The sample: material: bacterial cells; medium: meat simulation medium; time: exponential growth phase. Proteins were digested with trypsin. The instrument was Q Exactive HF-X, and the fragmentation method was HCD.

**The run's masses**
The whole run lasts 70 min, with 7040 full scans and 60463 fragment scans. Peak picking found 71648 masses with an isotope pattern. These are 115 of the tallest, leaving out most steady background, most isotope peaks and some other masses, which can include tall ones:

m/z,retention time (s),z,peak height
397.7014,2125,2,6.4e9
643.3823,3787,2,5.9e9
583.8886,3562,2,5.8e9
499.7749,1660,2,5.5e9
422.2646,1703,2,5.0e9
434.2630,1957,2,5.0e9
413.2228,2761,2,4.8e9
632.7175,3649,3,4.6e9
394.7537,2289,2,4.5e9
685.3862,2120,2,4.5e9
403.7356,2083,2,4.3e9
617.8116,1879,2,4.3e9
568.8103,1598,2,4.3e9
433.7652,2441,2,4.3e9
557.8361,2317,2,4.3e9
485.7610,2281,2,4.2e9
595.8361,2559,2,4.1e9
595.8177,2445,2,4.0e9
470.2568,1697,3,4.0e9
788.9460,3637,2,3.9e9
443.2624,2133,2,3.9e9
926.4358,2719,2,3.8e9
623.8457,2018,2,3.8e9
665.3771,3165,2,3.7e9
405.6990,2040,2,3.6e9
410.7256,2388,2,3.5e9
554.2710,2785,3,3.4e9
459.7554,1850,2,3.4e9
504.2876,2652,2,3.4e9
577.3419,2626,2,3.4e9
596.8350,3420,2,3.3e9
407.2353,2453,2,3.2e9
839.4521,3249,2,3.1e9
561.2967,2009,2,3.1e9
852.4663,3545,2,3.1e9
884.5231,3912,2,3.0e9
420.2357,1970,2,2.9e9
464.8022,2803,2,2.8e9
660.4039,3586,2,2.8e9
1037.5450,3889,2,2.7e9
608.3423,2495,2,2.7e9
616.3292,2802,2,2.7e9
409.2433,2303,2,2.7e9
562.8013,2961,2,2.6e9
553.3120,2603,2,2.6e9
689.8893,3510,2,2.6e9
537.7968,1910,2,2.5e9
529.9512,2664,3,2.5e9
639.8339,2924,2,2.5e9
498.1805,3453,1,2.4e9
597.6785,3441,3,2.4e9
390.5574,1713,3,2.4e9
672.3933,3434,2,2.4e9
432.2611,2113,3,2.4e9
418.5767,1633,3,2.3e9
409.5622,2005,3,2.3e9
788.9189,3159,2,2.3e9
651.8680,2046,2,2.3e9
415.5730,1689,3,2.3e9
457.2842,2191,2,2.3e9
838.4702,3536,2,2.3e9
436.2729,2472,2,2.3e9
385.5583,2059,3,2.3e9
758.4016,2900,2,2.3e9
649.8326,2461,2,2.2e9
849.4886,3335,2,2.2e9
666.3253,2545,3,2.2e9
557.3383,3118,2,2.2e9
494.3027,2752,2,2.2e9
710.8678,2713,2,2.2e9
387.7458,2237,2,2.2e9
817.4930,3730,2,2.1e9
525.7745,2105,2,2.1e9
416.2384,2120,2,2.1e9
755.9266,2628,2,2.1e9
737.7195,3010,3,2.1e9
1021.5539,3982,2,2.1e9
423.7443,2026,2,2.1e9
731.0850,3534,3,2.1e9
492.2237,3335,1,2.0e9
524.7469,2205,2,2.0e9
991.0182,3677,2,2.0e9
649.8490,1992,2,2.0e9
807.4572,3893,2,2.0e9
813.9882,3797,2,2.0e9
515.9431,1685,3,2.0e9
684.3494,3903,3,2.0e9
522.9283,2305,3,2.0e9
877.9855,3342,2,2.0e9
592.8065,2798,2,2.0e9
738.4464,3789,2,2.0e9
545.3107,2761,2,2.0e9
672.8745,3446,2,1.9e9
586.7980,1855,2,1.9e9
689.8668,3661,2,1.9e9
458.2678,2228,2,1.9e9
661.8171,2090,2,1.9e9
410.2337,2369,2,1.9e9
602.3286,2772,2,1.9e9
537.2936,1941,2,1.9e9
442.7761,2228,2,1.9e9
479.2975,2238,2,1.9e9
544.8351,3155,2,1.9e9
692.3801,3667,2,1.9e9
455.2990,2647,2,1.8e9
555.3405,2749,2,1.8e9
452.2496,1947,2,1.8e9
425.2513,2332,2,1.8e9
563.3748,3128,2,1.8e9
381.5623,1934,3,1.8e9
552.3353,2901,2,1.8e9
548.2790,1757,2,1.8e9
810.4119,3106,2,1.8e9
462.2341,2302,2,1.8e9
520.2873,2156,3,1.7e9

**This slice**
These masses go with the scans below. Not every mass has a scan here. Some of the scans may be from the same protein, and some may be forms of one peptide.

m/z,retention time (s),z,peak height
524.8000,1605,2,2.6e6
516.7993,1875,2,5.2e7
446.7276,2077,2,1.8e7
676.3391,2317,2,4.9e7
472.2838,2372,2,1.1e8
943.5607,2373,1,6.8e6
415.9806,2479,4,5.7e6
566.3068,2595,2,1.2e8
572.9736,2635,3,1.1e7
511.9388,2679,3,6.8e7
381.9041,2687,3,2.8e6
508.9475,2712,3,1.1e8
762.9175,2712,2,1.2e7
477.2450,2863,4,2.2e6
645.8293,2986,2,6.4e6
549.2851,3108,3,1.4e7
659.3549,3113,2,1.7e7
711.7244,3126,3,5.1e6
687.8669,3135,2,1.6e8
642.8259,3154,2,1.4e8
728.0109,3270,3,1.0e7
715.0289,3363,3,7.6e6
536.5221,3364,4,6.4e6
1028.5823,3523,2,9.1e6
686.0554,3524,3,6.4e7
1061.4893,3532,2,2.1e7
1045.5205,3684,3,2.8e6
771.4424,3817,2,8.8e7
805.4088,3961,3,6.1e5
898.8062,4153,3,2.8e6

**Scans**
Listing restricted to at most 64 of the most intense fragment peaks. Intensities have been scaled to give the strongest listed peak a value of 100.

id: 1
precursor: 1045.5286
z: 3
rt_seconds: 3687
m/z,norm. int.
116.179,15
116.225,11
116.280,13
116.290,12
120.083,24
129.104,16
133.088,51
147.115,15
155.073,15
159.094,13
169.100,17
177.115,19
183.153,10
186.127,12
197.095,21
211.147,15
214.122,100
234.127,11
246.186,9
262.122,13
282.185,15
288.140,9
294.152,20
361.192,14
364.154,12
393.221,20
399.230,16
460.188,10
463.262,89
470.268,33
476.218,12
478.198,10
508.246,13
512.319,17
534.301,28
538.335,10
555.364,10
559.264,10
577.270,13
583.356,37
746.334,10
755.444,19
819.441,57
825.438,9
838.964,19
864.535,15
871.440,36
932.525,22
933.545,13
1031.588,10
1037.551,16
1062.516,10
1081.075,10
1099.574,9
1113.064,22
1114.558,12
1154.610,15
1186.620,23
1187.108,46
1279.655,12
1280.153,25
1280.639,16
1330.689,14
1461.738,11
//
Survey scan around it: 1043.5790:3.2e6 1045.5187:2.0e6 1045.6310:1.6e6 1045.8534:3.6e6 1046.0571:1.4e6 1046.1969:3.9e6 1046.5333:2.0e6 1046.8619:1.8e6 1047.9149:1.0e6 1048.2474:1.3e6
Peak annotations:
mz,ion
147.115,y1+
294.152,y2+
393.221,y3+
508.246,y4+
819.441,y7+
932.525,y8+
1031.588,y9+
1113.064,y19++
1186.620,y20++
1279.655,y21++
214.122,b2+
361.192,b3+
476.218,b4+
577.270,b5+
129.104,y1-H2O+
755.444,y7-CH4SO+
1081.075,y19-CH4SO++
1154.610,y20-CH4SO++
197.095,b2-NH3+
559.264,b5-H2O+
746.334,b6-NH3+
186.127,a2+
364.154,internal FDT
478.198,internal NFDT
120.083,imm. F
159.094,imm. W
1280.153,y21++ M+1
Top hit: VNFDTWFSEQTLYDDNKVLPTLDVM[Oxidation]K, 90%
From: Arginine--tRNA ligase (argS, A0A1D2LC11)

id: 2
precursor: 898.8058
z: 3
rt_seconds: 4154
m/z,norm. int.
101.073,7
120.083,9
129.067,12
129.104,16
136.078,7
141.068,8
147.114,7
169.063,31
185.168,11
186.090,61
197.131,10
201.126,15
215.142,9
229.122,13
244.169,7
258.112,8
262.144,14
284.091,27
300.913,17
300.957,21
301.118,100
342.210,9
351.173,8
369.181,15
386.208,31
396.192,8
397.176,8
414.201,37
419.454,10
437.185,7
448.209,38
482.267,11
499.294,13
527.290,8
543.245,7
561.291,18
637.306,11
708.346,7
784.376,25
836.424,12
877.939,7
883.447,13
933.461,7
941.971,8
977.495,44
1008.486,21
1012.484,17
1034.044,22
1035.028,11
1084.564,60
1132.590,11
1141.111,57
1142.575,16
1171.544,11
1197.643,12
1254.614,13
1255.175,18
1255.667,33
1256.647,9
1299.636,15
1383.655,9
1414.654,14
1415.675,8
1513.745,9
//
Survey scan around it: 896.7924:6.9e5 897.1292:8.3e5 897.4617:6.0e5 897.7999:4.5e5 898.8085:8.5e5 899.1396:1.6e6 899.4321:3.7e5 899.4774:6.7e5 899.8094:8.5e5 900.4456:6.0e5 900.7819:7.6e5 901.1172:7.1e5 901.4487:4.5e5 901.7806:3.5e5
Peak annotations:
mz,ion
147.114,y1+
262.144,y2+
448.209,y4+
561.291,y5+
836.424,y7+
1008.486,y9+
1171.544,y10+
1299.636,y11+
1414.654,y12+
1513.745,y13+
877.939,y15++
941.971,y16++
977.495,y17++
1034.044,y18++
1084.564,y19++
1141.111,y20++
1197.643,y21++
1255.175,y22++
186.090,b2+
301.118,b3+
414.201,b4+
527.290,b5+
129.104,y1-H2O+
933.461,y16-NH3++
1132.590,y20-NH3++
169.063,b2-NH3+
284.091,b3-NH3+
396.192,b4-H2O+
397.176,b4-NH3+
386.208,a4+
499.294,a5+
197.131,internal LT-H2O
201.126,internal DI-CO
215.142,internal LT
229.122,internal DI
101.073,imm. Q
120.083,imm. F
136.078,imm. Y
1255.667,y22++ M+1
Top hit: GQDILTLAQQLVDKYGDQFIGEDK, 99%
From: Arginine--tRNA ligase (argS, A0A1D2LC11)

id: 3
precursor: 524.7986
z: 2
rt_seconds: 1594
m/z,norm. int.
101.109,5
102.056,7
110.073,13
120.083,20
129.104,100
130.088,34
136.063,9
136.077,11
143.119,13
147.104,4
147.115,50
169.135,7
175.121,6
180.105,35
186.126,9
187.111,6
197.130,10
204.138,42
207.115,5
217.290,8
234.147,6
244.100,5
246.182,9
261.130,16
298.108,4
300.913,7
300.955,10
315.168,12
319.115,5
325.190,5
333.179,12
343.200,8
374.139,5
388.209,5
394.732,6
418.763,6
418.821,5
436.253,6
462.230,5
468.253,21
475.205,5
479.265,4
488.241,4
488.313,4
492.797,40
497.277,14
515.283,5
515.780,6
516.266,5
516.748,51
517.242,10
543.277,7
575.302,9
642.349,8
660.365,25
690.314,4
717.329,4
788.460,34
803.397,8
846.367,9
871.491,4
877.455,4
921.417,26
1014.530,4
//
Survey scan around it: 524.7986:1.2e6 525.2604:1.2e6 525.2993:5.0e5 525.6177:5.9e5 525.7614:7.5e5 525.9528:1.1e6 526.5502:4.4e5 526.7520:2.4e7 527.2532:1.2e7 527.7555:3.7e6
Peak annotations:
mz,ion
147.115,y1+
246.182,y2+
488.313,y4+
660.365,y6+
788.460,y7+
394.732,y7++
468.253,y8++
261.130,b2+
690.314,b6+
803.397,b7+
129.104,y1-H2O+
130.088,y1-NH3+
642.349,y6-H2O+
436.253,y8-CH4SO++
197.130,b2-CH4SO+
497.277,b5-CH4SO+
492.797,precursor-CH4SO++
101.109,imm. K
102.056,imm. E
Top hit: LM[Oxidation]KGDEIVK, 99%
From: Arginine--tRNA ligase (argS, A0A1D2LC11)

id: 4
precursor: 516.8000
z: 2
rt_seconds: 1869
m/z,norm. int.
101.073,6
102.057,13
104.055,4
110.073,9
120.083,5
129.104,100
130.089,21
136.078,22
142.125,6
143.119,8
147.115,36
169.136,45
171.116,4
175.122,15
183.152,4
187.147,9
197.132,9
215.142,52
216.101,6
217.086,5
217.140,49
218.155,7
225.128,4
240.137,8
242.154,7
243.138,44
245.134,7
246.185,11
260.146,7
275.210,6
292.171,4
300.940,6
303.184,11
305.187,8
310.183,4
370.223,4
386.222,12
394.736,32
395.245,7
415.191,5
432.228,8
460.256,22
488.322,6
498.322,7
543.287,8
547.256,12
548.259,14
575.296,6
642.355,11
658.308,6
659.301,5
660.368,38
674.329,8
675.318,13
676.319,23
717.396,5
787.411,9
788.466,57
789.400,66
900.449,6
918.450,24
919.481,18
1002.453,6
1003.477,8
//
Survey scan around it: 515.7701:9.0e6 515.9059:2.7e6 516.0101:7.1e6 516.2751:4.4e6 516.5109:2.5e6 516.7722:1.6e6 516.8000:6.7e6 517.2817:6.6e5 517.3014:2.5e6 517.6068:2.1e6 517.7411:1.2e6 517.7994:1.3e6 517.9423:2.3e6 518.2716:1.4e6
Against scan 3, this peptide measures about 16.00 Da lighter. Recurring here: scan 3's y1+, y2+, y4+, y6+, y7+ and y7++. Shifted by that mass, divided by the ion's charge: that scan's b2+ to 245.134, b6+ to 674.329, b7+ to 787.411, y8++ to 460.256.
Peak annotations:
mz,ion
147.115,y1+
246.185,y2+
488.322,y4+
660.368,y6+
788.466,y7+
394.736,y7++
460.256,y8++
245.134,b2+
674.329,b6+
787.411,b7+
129.104,y1-H2O+
130.089,y1-NH3+
642.355,y6-H2O+
386.222,y7-NH3++
217.140,a2+
415.191,internal GDEI
102.057,imm. E
104.055,imm. M
Top hit: LMKGDEIVK, 99%
From: Arginine--tRNA ligase (argS, A0A1D2LC11)

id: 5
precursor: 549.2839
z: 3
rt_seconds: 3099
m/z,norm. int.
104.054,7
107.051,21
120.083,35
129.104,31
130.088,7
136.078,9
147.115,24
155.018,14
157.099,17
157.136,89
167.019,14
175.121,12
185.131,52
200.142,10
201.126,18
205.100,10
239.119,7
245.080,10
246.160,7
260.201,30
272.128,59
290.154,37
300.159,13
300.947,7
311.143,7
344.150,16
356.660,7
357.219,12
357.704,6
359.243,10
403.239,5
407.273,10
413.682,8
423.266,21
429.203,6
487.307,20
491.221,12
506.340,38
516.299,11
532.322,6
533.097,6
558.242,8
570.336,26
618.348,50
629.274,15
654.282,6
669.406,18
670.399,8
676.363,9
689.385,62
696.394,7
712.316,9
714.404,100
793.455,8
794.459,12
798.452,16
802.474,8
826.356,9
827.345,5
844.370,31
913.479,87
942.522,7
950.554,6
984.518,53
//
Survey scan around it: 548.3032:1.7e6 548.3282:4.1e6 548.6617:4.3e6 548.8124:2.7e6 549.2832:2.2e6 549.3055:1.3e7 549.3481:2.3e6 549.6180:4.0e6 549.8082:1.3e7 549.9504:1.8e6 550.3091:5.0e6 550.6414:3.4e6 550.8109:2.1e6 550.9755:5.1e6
Peak annotations:
mz,ion
175.121,y1+
246.160,y2+
359.243,y3+
487.307,y4+
618.348,y5+
689.385,y6+
802.474,y7+
239.119,b2+
558.242,b5+
629.274,b6+
844.370,b8+
712.316,b7-H2O+
356.660,b7-H2O++
826.356,b8-H2O+
827.345,b8-NH3+
413.682,b8-H2O++
104.054,imm. M
120.083,imm. F
Top hit: THGDFATNIAMQLAR, 99%
From: Arginine--tRNA ligase (argS, A0A1D2LC11)
Probably mixed in: LADEVFYLK, charge 2, m/z 549.31; its peaks: y1+ 147.115, b2+ 185.131, y2+ 260.201, b3+ 300.159, y3+ 423.266, b4+ 429.203, y4+ 570.336, y5+ 669.406, y6+ 798.452, y7+ 913.479, y8+ 984.518

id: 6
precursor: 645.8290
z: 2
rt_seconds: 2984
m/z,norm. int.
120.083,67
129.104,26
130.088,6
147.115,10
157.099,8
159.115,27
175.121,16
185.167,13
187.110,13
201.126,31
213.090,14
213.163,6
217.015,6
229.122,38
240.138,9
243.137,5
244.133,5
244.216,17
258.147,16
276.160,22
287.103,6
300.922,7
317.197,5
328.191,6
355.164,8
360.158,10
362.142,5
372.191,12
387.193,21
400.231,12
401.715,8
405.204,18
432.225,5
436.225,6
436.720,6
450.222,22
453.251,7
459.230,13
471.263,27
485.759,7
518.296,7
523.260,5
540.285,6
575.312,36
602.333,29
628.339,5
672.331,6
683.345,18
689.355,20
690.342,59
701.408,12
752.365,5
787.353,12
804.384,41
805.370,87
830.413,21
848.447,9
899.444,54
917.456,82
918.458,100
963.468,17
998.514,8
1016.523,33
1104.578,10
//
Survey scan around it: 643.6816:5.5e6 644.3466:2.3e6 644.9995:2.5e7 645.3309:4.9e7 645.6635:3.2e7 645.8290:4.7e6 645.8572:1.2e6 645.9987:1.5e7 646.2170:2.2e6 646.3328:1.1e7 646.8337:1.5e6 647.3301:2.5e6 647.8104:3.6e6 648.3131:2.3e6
Peak annotations:
mz,ion
175.121,y1+
317.197,y3+
432.225,y4+
602.333,y6+
701.408,y7+
848.447,y8+
963.468,y9+
229.122,b2+
328.191,b3+
523.260,y10-NH3++
201.126,a2+
Top hit: DLVDM[Oxidation]VGLDAAR, 90%
From: Arginine--tRNA ligase (argS, A0A1D2LC11)
Probably mixed in: VGDKAPDFSVLDNGLEEK, charge 3, m/z 645.00; its peaks: y1+ 147.115, b2+ 157.099, y2+ 276.160, y3+ 405.204, b5+ 471.263, y5+ 575.312, b7+ 683.345, y6+ 689.355, y7+ 804.384, b8+ 830.413, b10+ 1016.523

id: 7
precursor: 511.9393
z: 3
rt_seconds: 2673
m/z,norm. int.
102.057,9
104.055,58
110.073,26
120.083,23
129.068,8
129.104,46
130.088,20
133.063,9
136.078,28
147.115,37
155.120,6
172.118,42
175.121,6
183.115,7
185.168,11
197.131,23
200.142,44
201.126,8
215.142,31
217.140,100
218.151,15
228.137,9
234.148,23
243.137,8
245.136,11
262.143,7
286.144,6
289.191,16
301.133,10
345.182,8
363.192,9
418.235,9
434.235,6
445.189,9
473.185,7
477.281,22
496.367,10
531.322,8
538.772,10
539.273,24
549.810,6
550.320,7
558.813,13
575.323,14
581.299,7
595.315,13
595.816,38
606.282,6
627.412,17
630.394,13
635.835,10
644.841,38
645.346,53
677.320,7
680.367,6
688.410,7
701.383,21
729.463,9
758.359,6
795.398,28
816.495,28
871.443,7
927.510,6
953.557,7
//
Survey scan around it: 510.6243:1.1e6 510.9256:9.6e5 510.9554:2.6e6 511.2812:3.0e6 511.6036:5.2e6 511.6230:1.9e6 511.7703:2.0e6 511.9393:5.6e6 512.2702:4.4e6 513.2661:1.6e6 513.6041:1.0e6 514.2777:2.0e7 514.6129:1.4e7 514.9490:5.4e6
Peak annotations:
mz,ion
147.115,y1+
218.151,y2+
289.191,y3+
418.235,y4+
531.322,y5+
630.394,y6+
729.463,y7+
816.495,y8+
953.557,y9+
477.281,y9++
558.813,y10++
644.841,y12++
701.383,y13++
245.136,b2+
129.104,y1-H2O+
130.088,y1-NH3+
200.142,y2-H2O+
201.126,y2-NH3+
549.810,y10-H2O++
635.835,y12-H2O++
217.140,a2+
215.142,internal IE-CO
243.137,internal IE
286.144,internal LGD
301.133,internal YH
473.185,internal GDYH
102.057,imm. E
104.055,imm. M
110.073,imm. H
136.078,imm. Y
645.346,y12++ M+1
Top hit: MLGDYHSVVIEAAK with an M+1 precursor, 99%
From: Arginine--tRNA ligase (argS, A0A1D2LC11)

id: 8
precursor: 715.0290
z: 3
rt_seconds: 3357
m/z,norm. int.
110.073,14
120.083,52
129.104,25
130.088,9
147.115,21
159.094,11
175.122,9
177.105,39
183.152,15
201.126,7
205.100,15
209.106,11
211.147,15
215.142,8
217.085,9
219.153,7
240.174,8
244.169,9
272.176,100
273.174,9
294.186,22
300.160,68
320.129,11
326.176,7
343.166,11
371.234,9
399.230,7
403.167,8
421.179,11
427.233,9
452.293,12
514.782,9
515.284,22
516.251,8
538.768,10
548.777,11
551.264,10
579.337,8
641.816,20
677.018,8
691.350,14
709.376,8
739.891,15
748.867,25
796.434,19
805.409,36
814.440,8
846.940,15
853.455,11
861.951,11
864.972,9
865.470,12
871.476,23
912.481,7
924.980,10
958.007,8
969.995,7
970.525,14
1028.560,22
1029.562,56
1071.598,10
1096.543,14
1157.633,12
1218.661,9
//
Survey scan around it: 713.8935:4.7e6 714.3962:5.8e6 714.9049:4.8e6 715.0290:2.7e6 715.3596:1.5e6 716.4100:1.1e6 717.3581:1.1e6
Peak annotations:
mz,ion
175.122,y1+
579.337,y5+
853.455,y7+
427.233,y7++
1096.543,y10+
548.777,y10++
641.816,y11++
691.350,y12++
748.867,y13++
805.409,y14++
861.951,y15++
912.481,y16++
969.995,y17++
205.100,b2+
320.129,b3+
421.179,b4+
403.167,b4-H2O+
516.251,b5-H2O+
177.105,a2+
110.073,imm. H
120.083,imm. F
159.094,imm. W
Top hit: GFDTLIDVWGADHHGYIAR, 99%
From: Arginine--tRNA ligase (argS, A0A1D2LC11)

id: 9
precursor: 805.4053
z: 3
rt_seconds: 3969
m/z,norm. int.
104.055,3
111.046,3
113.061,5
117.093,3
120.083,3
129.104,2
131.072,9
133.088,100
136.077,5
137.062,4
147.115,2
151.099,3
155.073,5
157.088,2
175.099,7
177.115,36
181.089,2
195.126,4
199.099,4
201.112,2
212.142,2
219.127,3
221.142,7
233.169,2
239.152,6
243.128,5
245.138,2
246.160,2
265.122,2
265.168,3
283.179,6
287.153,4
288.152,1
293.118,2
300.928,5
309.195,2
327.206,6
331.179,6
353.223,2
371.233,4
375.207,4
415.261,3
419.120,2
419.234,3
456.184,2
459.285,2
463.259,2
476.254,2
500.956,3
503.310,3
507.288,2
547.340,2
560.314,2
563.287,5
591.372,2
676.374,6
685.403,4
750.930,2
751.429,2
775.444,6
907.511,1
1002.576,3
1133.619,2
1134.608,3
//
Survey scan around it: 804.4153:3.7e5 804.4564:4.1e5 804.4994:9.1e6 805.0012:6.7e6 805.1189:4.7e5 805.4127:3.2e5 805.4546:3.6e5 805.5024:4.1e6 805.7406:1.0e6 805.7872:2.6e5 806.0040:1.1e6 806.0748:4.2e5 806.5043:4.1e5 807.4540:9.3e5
Peak annotations:
mz,ion
246.160,y2+
375.207,y3+
476.254,y4+
563.287,y5+
676.374,y6+
775.444,y7+
1002.576,y9+
1133.619,y10+
293.118,b2+
456.184,b3+
265.122,a2+
104.055,imm. M
136.077,imm. Y
Top hit: EYYINDAGNQIMNLVLSTEAR, 90%
From: Arginine--tRNA ligase (argS, A0A1D2LC11)

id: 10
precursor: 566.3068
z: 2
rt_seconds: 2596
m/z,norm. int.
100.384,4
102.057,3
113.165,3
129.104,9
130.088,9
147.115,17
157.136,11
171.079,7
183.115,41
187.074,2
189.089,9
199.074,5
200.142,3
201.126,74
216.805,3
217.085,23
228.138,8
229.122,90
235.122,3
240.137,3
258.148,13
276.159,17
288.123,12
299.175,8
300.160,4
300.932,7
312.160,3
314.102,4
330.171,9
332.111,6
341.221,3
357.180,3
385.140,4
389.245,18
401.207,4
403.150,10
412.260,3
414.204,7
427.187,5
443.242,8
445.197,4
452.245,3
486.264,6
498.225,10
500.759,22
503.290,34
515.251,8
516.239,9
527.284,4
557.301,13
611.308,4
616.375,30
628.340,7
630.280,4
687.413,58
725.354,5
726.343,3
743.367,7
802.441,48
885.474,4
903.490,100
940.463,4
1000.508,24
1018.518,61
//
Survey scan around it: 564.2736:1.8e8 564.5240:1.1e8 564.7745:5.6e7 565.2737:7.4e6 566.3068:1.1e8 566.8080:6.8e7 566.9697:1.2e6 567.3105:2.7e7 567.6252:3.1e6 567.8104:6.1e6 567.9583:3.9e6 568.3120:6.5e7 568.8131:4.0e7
Peak annotations:
mz,ion
147.115,y1+
276.159,y2+
389.245,y3+
503.290,y4+
616.375,y5+
687.413,y6+
802.441,y7+
903.490,y8+
452.245,y8++
1018.518,y9+
229.122,b2+
330.171,b3+
445.197,b4+
516.239,b5+
743.367,b7+
129.104,y1-H2O+
130.088,y1-NH3+
258.148,y2-H2O+
486.264,y4-NH3+
885.474,y8-H2O+
443.242,y8-H2O++
1000.508,y9-H2O+
500.759,y9-H2O++
312.160,b3-H2O+
427.187,b4-H2O+
498.225,b5-H2O+
611.308,b6-H2O+
725.354,b7-H2O+
726.343,b7-NH3+
201.126,a2+
557.301,precursor-H2O++
187.074,internal DA
189.089,internal DT-CO
199.074,internal DT-H2O
200.142,internal LN-CO
217.085,internal DT
228.138,internal LN
288.123,internal TDA
299.175,internal ALN
300.160,internal DAL
314.102,internal DTD-H2O
332.111,internal DTD
341.221,internal LNI
357.180,internal NIE
401.207,internal TDAL
403.150,internal DTDA
412.260,internal ALNI
414.204,internal DALN
102.057,imm. E
Top hit: LDTDALNIEK, 99%
From: Arginine--tRNA ligase (argS, A0A1D2LC11)

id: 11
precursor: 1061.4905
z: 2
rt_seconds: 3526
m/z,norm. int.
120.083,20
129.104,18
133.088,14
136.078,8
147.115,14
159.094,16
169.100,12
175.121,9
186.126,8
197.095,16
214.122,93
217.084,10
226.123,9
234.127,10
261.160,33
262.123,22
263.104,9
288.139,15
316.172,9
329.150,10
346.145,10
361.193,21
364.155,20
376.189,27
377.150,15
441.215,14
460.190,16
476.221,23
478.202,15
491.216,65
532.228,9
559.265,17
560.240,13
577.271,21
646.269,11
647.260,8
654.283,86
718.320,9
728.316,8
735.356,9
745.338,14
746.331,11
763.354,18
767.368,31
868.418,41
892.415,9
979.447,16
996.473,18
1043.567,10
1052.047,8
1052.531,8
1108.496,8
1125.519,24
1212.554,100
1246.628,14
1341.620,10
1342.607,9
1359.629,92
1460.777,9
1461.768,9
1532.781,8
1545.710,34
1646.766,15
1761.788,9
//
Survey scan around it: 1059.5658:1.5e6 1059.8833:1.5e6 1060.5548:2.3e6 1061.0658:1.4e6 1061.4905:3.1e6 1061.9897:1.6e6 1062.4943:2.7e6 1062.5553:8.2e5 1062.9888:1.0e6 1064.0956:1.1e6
Compared with scan 1, the neutral mass is about 1012.60 Da lighter. Shared peaks include that scan's b2+, b3+, b4+, b5+ and y1+.
Peak annotations:
mz,ion
147.115,y1+
261.160,y2+
376.189,y3+
491.216,y4+
654.283,y5+
767.368,y6+
868.418,y7+
996.473,y8+
1125.519,y9+
1212.554,y10+
1359.629,y11+
1545.710,y12+
1646.766,y13+
1761.788,y14+
214.122,b2+
361.193,b3+
476.221,b4+
577.271,b5+
763.354,b6+
129.104,y1-H2O+
1108.496,y9-NH3+
1341.620,y11-H2O+
1342.607,y11-NH3+
197.095,b2-NH3+
559.265,b5-H2O+
560.240,b5-NH3+
745.338,b6-H2O+
746.331,b6-NH3+
892.415,b7-H2O+
979.447,b8-H2O+
186.126,a2+
735.356,a6+
217.084,internal DT
234.127,internal NF-CO
262.123,internal NF
263.104,internal FD
288.139,internal TW
346.145,internal FDT-H2O
364.155,internal FDT
377.150,internal NFD
478.202,internal NFDT
120.083,imm. F
136.078,imm. Y
159.094,imm. W
Top hit: VNFDTWFSEQTLYDDNK, 99%
From: Arginine--tRNA ligase (argS, A0A1D2LC11)

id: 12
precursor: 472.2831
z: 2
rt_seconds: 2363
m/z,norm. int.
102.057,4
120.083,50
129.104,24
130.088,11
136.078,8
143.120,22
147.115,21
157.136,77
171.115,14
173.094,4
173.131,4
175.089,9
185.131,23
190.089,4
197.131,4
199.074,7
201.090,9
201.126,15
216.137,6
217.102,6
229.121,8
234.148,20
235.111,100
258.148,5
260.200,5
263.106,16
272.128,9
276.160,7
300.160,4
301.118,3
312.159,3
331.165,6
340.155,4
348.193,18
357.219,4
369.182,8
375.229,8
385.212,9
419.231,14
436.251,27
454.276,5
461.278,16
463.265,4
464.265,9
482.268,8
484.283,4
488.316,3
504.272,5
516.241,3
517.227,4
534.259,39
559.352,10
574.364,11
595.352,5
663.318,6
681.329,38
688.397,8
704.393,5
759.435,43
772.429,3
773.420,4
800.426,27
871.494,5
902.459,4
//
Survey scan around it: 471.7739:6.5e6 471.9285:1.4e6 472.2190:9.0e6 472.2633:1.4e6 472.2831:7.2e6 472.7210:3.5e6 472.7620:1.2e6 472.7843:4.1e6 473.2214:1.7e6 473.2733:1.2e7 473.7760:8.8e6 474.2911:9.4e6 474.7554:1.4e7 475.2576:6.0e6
Peak annotations:
mz,ion
147.115,y1+
276.160,y2+
375.229,y3+
488.316,y4+
559.352,y5+
688.397,y6+
759.435,y7+
185.131,b2+
385.212,b4+
129.104,y1-H2O+
130.088,y1-NH3+
258.148,y2-H2O+
357.219,y3-H2O+
157.136,a2+
272.128,internal AEA
102.057,imm. E
Top hit: AIAEALVEK, 99%
From: Arginine--tRNA ligase (argS, A0A1D2LC11)

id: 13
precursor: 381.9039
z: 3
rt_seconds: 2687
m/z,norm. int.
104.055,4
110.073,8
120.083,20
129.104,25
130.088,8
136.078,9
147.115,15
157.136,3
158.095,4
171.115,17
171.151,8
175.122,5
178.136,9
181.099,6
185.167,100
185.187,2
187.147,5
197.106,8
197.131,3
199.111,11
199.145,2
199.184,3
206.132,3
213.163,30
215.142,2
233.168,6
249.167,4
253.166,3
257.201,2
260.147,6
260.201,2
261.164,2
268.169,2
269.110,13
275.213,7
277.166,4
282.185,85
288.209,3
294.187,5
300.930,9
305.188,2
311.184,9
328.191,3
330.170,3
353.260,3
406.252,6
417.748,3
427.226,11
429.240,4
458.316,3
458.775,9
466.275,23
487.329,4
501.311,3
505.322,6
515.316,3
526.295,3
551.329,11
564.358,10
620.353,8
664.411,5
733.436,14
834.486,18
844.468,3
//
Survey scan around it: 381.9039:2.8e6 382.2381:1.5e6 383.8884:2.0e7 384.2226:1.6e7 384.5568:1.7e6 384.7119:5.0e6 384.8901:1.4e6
Peak annotations:
mz,ion
147.115,y1+
275.213,y2+
406.252,y3+
505.322,y4+
253.166,y4++
620.353,y5+
733.436,y6+
834.486,y7+
417.748,y7++
466.275,y8++
311.184,y8+++
213.163,b2+
129.104,y1-H2O+
130.088,y1-NH3+
257.201,y2-H2O+
185.167,a2+
328.191,internal LDV
330.170,internal TLD
427.226,internal PTLD
429.240,internal TLDV
526.295,internal PTLDV
104.055,imm. M
Top hit: VLPTLDVMKK, 99%
From: Arginine--tRNA ligase (argS, A0A1D2LC11)

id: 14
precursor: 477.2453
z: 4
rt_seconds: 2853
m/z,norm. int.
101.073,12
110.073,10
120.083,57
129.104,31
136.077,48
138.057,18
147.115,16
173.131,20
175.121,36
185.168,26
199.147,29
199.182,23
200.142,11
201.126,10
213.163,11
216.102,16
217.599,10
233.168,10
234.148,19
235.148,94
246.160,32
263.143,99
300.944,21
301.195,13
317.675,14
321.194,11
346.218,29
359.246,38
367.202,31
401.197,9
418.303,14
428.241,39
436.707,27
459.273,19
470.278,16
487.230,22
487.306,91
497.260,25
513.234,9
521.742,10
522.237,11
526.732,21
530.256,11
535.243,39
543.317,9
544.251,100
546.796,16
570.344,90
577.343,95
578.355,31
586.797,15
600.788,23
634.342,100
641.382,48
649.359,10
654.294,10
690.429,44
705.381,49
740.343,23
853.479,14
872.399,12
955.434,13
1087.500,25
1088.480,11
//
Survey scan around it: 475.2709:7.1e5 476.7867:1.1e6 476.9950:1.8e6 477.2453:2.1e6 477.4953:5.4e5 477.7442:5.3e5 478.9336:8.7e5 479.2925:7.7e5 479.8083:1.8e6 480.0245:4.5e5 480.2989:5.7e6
Peak annotations:
mz,ion
175.121,y1+
246.160,y2+
359.246,y3+
487.306,y4+
634.342,y5+
317.675,y5++
705.381,y6+
654.294,b6+
872.399,b8+
436.707,b8++
487.230,b9++
1087.500,b10+
544.251,b10++
470.278,y4-NH3+
570.344,y5-CH4SO+
641.382,y6-CH4SO+
522.237,b5-NH3+
955.434,b9-H2O+
535.243,b10-H2O++
101.073,imm. Q
110.073,imm. H
120.083,imm. F
Top hit: DKTHGDFATNIAM[Oxidation]QLAR with an M+1 precursor, 99%
From: Arginine--tRNA ligase (argS, A0A1D2LC11)

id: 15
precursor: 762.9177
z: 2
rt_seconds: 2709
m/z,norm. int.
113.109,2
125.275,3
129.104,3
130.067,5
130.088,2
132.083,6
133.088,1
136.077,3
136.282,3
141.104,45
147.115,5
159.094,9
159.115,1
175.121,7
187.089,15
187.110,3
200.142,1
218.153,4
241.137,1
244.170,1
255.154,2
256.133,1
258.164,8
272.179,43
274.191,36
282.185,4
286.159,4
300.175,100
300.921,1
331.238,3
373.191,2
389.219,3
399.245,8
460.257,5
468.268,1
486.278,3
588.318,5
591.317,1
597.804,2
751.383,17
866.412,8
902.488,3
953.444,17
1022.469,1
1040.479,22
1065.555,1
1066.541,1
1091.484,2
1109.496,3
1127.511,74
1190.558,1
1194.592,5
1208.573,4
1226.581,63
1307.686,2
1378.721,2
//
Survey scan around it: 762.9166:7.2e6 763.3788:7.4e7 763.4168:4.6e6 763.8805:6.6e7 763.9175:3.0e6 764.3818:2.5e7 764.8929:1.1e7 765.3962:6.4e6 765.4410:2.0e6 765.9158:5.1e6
Peak annotations:
mz,ion
147.115,y1+
218.153,y2+
331.238,y3+
902.488,b8+
1065.555,b9+
1194.592,b10+
597.804,b10++
1307.686,b11+
1378.721,b12+
129.104,y1-H2O+
130.088,y1-NH3+
200.142,y2-H2O+
136.077,imm. Y
Top hit: VFREEGLAYELAK, 90%
From: Arginine--tRNA ligase (argS, A0A1D2LC11)

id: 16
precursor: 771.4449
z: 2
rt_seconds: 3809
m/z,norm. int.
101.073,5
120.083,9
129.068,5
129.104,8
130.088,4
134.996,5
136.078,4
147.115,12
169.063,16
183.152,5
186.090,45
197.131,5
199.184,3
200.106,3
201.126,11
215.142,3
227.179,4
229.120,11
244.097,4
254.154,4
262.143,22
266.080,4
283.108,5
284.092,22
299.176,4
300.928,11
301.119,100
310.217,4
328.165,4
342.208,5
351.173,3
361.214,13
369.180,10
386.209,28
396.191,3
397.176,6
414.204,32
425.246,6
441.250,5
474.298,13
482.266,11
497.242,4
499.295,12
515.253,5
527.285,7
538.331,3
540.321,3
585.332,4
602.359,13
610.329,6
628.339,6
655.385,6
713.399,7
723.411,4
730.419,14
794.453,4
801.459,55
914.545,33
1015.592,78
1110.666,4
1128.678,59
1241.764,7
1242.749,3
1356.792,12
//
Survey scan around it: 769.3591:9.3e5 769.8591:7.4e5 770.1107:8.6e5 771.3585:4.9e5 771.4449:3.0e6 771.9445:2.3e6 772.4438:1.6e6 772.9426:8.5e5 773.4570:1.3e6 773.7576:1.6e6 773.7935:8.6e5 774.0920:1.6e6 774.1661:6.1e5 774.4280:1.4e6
Against scan 2, the neutral mass is about 1152.52 Da lighter. The peaks in common include that scan's b2+, b3+, b4+, b5+, y1+ and y2+.
Peak annotations:
mz,ion
147.115,y1+
262.143,y2+
361.214,y3+
474.298,y4+
602.359,y5+
730.419,y6+
801.459,y7+
914.545,y8+
1015.592,y9+
1128.678,y10+
1241.764,y11+
1356.792,y12+
186.090,b2+
301.119,b3+
414.204,b4+
527.285,b5+
628.339,b6+
129.104,y1-H2O+
130.088,y1-NH3+
585.332,y5-NH3+
713.399,y6-NH3+
499.295,y9-H2O++
1110.666,y10-H2O+
169.063,b2-NH3+
283.108,b3-H2O+
284.092,b3-NH3+
396.191,b4-H2O+
397.176,b4-NH3+
610.329,b6-H2O+
723.411,b7-H2O+
794.453,b8-H2O+
386.209,a4+
197.131,internal LT-H2O
199.184,internal IL-CO
200.106,internal AQ
201.126,internal DI-CO
215.142,internal LT
227.179,internal IL
229.120,internal DI
244.097,internal QD
328.165,internal AQQ
342.208,internal DIL
441.250,internal LAQQ
101.073,imm. Q
Top hit: GQDILTLAQQLVDK, 99%
From: Arginine--tRNA ligase (argS, A0A1D2LC11)

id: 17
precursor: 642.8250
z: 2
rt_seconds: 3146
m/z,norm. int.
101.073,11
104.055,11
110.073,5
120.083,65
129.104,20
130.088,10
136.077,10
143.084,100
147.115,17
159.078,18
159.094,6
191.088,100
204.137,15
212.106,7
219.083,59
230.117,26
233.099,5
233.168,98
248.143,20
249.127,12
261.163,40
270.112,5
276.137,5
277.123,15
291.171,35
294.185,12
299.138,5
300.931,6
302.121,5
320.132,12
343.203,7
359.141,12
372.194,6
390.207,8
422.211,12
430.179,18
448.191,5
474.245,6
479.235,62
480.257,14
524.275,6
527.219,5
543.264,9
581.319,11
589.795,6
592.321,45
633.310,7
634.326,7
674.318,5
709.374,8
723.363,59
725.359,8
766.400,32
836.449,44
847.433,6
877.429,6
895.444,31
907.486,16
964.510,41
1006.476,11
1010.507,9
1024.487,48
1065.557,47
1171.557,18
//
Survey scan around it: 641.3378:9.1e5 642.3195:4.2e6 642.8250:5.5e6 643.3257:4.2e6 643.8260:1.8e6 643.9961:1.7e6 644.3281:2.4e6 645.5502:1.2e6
Peak annotations:
mz,ion
147.115,y1+
294.185,y2+
581.319,y4+
709.374,y6+
766.400,y7+
895.444,y8+
1024.487,y9+
1171.557,y10+
261.163,b2+
390.207,b3+
129.104,y1-H2O+
130.088,y1-NH3+
877.429,y8-H2O+
1006.476,y9-H2O+
372.194,b3-H2O+
233.168,a2+
212.106,internal GAT-H2O
230.117,internal GAT
120.083,imm. F
159.094,imm. W
Top hit: IFEEGGATWFK, 99%
From: Arginine--tRNA ligase (argS, A0A1D2LC11)
Probably mixed in: SMTGALMLGMSGK, charge 2, m/z 642.31; its peaks: y2+ 204.137, b2+ 219.083, y3+ 291.171, b3+ 320.132, y4+ 422.211, b5+ 448.191, y5+ 479.235, y6+ 592.321, y7+ 723.363, y8+ 836.449, y9+ 907.486, y10+ 964.510, y11+ 1065.557

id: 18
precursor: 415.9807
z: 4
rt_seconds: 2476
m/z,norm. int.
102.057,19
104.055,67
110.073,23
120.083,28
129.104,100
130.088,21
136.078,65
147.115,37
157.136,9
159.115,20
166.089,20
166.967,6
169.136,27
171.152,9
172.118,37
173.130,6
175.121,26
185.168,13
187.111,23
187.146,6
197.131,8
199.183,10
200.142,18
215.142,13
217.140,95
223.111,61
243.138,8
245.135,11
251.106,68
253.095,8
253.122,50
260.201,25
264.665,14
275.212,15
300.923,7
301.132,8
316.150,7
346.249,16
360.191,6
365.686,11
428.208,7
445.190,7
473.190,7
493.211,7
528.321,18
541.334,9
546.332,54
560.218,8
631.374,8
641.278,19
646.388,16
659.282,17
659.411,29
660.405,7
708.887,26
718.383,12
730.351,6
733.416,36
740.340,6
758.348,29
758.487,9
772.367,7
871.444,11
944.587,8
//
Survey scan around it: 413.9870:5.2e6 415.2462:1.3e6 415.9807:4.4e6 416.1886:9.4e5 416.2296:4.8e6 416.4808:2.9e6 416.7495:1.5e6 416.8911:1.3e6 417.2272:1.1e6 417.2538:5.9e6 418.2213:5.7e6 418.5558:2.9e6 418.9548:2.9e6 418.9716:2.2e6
Peak annotations:
mz,ion
147.115,y1+
275.212,y2+
346.249,y3+
546.332,y5+
659.411,y6+
758.487,y7+
944.587,y9+
541.334,y10++
708.887,y13++
245.135,b2+
129.104,y1-H2O+
130.088,y1-NH3+
528.321,y5-H2O+
264.665,y5-H2O++
217.140,a2+
102.057,imm. E
104.055,imm. M
110.073,imm. H
136.078,imm. Y
Top hit: MLGDYHSVVIEAAKK, 99%
From: Arginine--tRNA ligase (argS, A0A1D2LC11)

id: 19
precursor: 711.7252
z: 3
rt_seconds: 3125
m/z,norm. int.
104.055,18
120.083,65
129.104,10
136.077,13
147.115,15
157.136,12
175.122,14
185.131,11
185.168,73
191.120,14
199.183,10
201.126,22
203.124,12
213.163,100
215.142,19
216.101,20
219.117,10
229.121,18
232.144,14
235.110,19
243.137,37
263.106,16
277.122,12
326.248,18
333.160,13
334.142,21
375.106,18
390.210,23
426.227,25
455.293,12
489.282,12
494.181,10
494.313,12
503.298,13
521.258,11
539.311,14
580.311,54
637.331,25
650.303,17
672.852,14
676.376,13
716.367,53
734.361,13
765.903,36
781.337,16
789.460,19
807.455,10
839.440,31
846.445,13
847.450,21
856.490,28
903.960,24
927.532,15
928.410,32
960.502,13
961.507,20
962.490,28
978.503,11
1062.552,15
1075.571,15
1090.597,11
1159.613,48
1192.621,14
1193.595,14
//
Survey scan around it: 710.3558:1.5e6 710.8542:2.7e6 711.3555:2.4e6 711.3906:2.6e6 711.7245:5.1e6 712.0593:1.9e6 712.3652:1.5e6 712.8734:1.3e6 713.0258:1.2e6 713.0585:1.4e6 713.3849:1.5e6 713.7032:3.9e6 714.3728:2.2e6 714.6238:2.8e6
Peak annotations:
mz,ion
175.122,y1+
232.144,y2+
426.227,y4+
539.311,y5+
676.376,y6+
789.460,y7+
961.507,y9+
1062.552,y10+
1159.613,y11+
580.311,y11++
637.331,y12++
672.852,y13++
716.367,y14++
765.903,y15++
839.440,y16++
903.960,y17++
960.502,y18++
213.163,b2+
326.248,b3+
455.293,b4+
185.168,a2+
201.126,internal DL-CO
215.142,internal IE-CO
229.121,internal DL
243.137,internal IE
277.122,internal EF
390.210,internal IEF
120.083,imm. F
Top hit: VLIEFVSANPTGDLHLGHGR with an M+1 precursor, 99%
From: Arginine--tRNA ligase (argS, A0A1D2LC11)

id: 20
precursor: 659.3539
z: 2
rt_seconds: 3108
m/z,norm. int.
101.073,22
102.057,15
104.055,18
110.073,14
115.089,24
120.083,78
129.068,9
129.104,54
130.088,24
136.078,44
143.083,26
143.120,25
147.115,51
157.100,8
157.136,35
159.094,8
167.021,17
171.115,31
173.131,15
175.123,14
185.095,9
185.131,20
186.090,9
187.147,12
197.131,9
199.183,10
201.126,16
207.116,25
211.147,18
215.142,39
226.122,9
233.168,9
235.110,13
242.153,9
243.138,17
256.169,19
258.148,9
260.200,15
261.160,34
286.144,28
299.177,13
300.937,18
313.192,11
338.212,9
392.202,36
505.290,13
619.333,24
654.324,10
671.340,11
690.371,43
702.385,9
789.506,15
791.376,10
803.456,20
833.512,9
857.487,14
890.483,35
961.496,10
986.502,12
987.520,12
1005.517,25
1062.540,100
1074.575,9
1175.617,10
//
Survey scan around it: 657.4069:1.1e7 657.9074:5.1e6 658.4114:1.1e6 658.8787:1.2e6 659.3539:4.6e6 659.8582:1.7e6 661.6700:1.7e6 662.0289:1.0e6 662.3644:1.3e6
Peak annotations:
mz,ion
147.115,y1+
261.160,y2+
392.202,y3+
505.290,y4+
619.333,y5+
690.371,y6+
803.456,y7+
890.483,y8+
1005.517,y9+
1062.540,y10+
1175.617,y11+
143.083,b2+
256.169,b3+
313.192,b4+
129.104,y1-H2O+
130.088,y1-NH3+
115.089,a2+
242.153,internal AIG
286.144,internal IGD
299.177,internal LAN
104.055,imm. M
Top hit: AAIGDSLANIMNK, 99%
From: Arginine--tRNA ligase (argS, A0A1D2LC11)

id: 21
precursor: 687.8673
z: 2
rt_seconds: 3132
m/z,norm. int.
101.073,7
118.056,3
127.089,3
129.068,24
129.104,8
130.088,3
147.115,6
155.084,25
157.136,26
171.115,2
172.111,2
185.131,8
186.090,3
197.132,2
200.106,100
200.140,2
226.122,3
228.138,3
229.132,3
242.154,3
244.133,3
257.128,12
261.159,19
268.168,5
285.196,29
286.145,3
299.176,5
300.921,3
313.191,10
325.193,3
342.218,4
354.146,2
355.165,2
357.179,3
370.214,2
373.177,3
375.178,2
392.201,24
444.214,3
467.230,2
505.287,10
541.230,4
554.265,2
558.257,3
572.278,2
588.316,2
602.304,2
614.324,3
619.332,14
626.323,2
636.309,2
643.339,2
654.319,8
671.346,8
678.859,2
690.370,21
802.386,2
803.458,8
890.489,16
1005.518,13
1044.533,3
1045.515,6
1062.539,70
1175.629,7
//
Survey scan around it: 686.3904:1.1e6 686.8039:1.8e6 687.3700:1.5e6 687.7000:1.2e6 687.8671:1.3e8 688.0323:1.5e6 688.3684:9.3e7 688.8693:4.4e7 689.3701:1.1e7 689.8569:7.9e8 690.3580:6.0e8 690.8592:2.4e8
Relative to scan 20, the neutral mass is about 57.03 Da heavier. The peaks in common include scan 20's y4+, y5+, y6+, y7+, y8+, y9+, y10+ and y11+. Shifted by that mass: scan 20's b2+ to 200.106 (b3+ here), b3+ to 313.191 (b4+ here), b4+ to 370.214 (b5+ here).
Peak annotations:
mz,ion
147.115,y1+
261.159,y2+
392.201,y3+
505.287,y4+
619.332,y5+
690.370,y6+
803.458,y7+
890.489,y8+
1005.518,y9+
1062.539,y10+
1175.629,y11+
588.316,y11++
129.068,b2+
200.106,b3+
313.191,b4+
370.214,b5+
572.278,b7+
129.104,y1-H2O+
130.088,y1-NH3+
244.133,y2-NH3+
375.178,y3-NH3+
602.304,y5-NH3+
1044.533,y10-H2O+
1045.515,y10-NH3+
467.230,b6-H2O+
554.265,b7-H2O+
101.073,a2+
172.111,a3+
285.196,a4+
342.218,a5+
678.859,precursor-H2O++
157.136,internal AI-CO
171.115,internal IG
185.131,internal AI
186.090,internal AN
200.140,internal NI-CO
228.138,internal NI
242.154,internal AIG
286.145,internal IGD
299.176,internal LAN
357.179,internal AIGD
373.177,internal IGDS
Top hit: GAAIGDSLANIMNK, 99%
From: Arginine--tRNA ligase (argS, A0A1D2LC11)

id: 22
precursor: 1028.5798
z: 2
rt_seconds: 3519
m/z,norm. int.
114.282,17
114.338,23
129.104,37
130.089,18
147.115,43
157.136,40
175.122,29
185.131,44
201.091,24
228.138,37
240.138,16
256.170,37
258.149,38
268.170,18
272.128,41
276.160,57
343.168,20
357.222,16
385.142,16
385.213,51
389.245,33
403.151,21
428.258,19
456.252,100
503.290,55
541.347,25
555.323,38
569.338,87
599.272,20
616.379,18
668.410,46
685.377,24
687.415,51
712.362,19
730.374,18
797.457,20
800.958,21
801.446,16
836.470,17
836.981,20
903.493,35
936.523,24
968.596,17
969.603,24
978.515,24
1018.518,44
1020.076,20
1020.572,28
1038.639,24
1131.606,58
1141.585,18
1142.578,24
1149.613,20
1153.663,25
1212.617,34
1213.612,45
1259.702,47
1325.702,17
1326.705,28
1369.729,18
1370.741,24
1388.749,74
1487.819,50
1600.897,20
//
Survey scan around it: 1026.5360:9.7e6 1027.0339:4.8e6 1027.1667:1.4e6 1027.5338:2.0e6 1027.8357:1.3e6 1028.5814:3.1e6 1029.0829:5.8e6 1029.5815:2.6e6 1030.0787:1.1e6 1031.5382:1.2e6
Compared with scan 10, the neutral mass is about 924.55 Da heavier. Shared peaks include scan 10's y1+, y2+, y3+, y4+, y5+, y6+, y8+ and y9+. Shifted by that mass: scan 10's b2+ to 1153.663 (b11+ here).
Peak annotations:
mz,ion
147.115,y1+
276.160,y2+
389.245,y3+
503.290,y4+
616.379,y5+
687.415,y6+
903.493,y8+
1018.518,y9+
1131.606,y10+
1259.702,y11+
1388.749,y12+
1487.819,y13+
1600.897,y14+
800.958,y14++
836.470,y15++
936.523,y17++
185.131,b2+
256.170,b3+
385.213,b4+
456.252,b5+
569.338,b6+
668.410,b7+
797.457,b8+
1038.639,b10+
1153.663,b11+
685.377,b13++
129.104,y1-H2O+
130.089,y1-NH3+
258.149,y2-H2O+
1370.741,y12-H2O+
157.136,a2+
428.258,a5+
201.091,internal AE
228.138,internal LN
272.128,internal AEA
Top hit: AIAEALVEKLDTDALNIEK, 99%
From: Arginine--tRNA ligase (argS, A0A1D2LC11)
Probably mixed in: EGTDITLIAYGAM[Oxidation]VQESLK, charge 2, m/z 1028.03; its peaks: b4+ 403.151, b7+ 730.374, y11+ 1212.617, y12+ 1325.702

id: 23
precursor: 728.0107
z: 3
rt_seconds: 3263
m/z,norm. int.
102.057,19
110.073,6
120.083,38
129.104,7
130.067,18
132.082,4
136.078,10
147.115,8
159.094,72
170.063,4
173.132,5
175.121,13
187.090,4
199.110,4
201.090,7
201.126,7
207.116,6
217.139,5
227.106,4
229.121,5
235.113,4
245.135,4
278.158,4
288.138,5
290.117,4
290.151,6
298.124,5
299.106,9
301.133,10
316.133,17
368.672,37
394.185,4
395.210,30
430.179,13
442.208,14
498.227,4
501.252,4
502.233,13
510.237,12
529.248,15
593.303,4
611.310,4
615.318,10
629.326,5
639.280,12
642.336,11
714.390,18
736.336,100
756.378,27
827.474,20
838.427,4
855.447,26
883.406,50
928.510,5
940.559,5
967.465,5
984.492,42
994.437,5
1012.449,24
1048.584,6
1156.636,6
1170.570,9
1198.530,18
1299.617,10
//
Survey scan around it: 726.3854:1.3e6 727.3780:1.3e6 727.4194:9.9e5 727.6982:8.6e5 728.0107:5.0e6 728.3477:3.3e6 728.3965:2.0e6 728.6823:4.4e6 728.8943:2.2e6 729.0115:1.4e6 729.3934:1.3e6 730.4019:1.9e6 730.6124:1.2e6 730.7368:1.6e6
Peak annotations:
mz,ion
175.121,y1+
395.210,y3+
510.237,y4+
639.280,y5+
736.336,y6+
368.672,y6++
883.406,y7+
442.208,y7++
1012.449,y8+
1198.530,y9+
301.133,b2+
430.179,b3+
529.248,b4+
642.336,b5+
756.378,b6+
855.447,b7+
984.492,b8+
1170.570,b9+
1299.617,b10+
994.437,y8-H2O+
838.427,b7-NH3+
967.465,b8-NH3+
501.252,a4+
199.110,internal PE-CO
201.126,internal EV-CO
227.106,internal PE
229.121,internal EV
288.138,internal EW-CO
298.124,internal EW-H2O
316.133,internal EW
102.057,imm. E
110.073,imm. H
120.083,imm. F
136.078,imm. Y
159.094,imm. W
Top hit: YHEVLNVEWEFPEDGYR, 99%
From: Arginine--tRNA ligase (argS, A0A1D2LC11)

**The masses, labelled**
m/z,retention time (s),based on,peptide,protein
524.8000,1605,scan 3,LM[Oxidation]KGDEIVK,argS
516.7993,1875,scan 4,LMKGDEIVK,argS
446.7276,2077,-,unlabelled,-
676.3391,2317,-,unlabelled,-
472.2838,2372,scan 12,AIAEALVEK,argS
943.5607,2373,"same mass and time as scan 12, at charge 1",AIAEALVEK,argS
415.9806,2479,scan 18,MLGDYHSVVIEAAKK,argS
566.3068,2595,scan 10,LDTDALNIEK,argS
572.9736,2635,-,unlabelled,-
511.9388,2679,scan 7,MLGDYHSVVIEAAK with an M+1 precursor,argS
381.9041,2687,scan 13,VLPTLDVMKK,argS
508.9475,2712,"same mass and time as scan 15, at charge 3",VFREEGLAYELAK,argS
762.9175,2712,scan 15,VFREEGLAYELAK,argS
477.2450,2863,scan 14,DKTHGDFATNIAM[Oxidation]QLAR with an M+1 precursor,argS
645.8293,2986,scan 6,DLVDM[Oxidation]VGLDAAR,argS
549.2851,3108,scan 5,THGDFATNIAMQLAR,argS
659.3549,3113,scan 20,AAIGDSLANIMNK,argS
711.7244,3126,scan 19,VLIEFVSANPTGDLHLGHGR with an M+1 precursor,argS
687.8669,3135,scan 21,GAAIGDSLANIMNK,argS
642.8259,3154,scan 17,IFEEGGATWFK,argS
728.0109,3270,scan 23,YHEVLNVEWEFPEDGYR,argS
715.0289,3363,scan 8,GFDTLIDVWGADHHGYIAR,argS
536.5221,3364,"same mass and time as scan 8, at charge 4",GFDTLIDVWGADHHGYIAR,argS
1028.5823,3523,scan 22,AIAEALVEKLDTDALNIEK,argS
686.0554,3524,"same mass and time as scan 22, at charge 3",AIAEALVEKLDTDALNIEK,argS
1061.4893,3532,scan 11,VNFDTWFSEQTLYDDNK,argS
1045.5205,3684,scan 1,VNFDTWFSEQTLYDDNKVLPTLDVM[Oxidation]K,argS
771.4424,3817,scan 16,GQDILTLAQQLVDK,argS
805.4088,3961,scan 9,EYYINDAGNQIMNLVLSTEAR,argS
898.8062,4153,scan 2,GQDILTLAQQLVDKYGDQFIGEDK,argS

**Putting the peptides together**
- Scans 1, 2, 3, 4, 5, 6, 7, 8, 9, 10, 11, 12, 13, 14, 15, 16, 17, 18, 19, 20, 21, 22 and 23: 22 peptides of Arginine--tRNA ligase (argS, A0A1D2LC11). These scans cover residues 40-56, 64-82, 125-158, 166-227, 234-246, 256-282, 286-296, 332-350, 375-383, 396-407 and 480-494 of its 558 residues.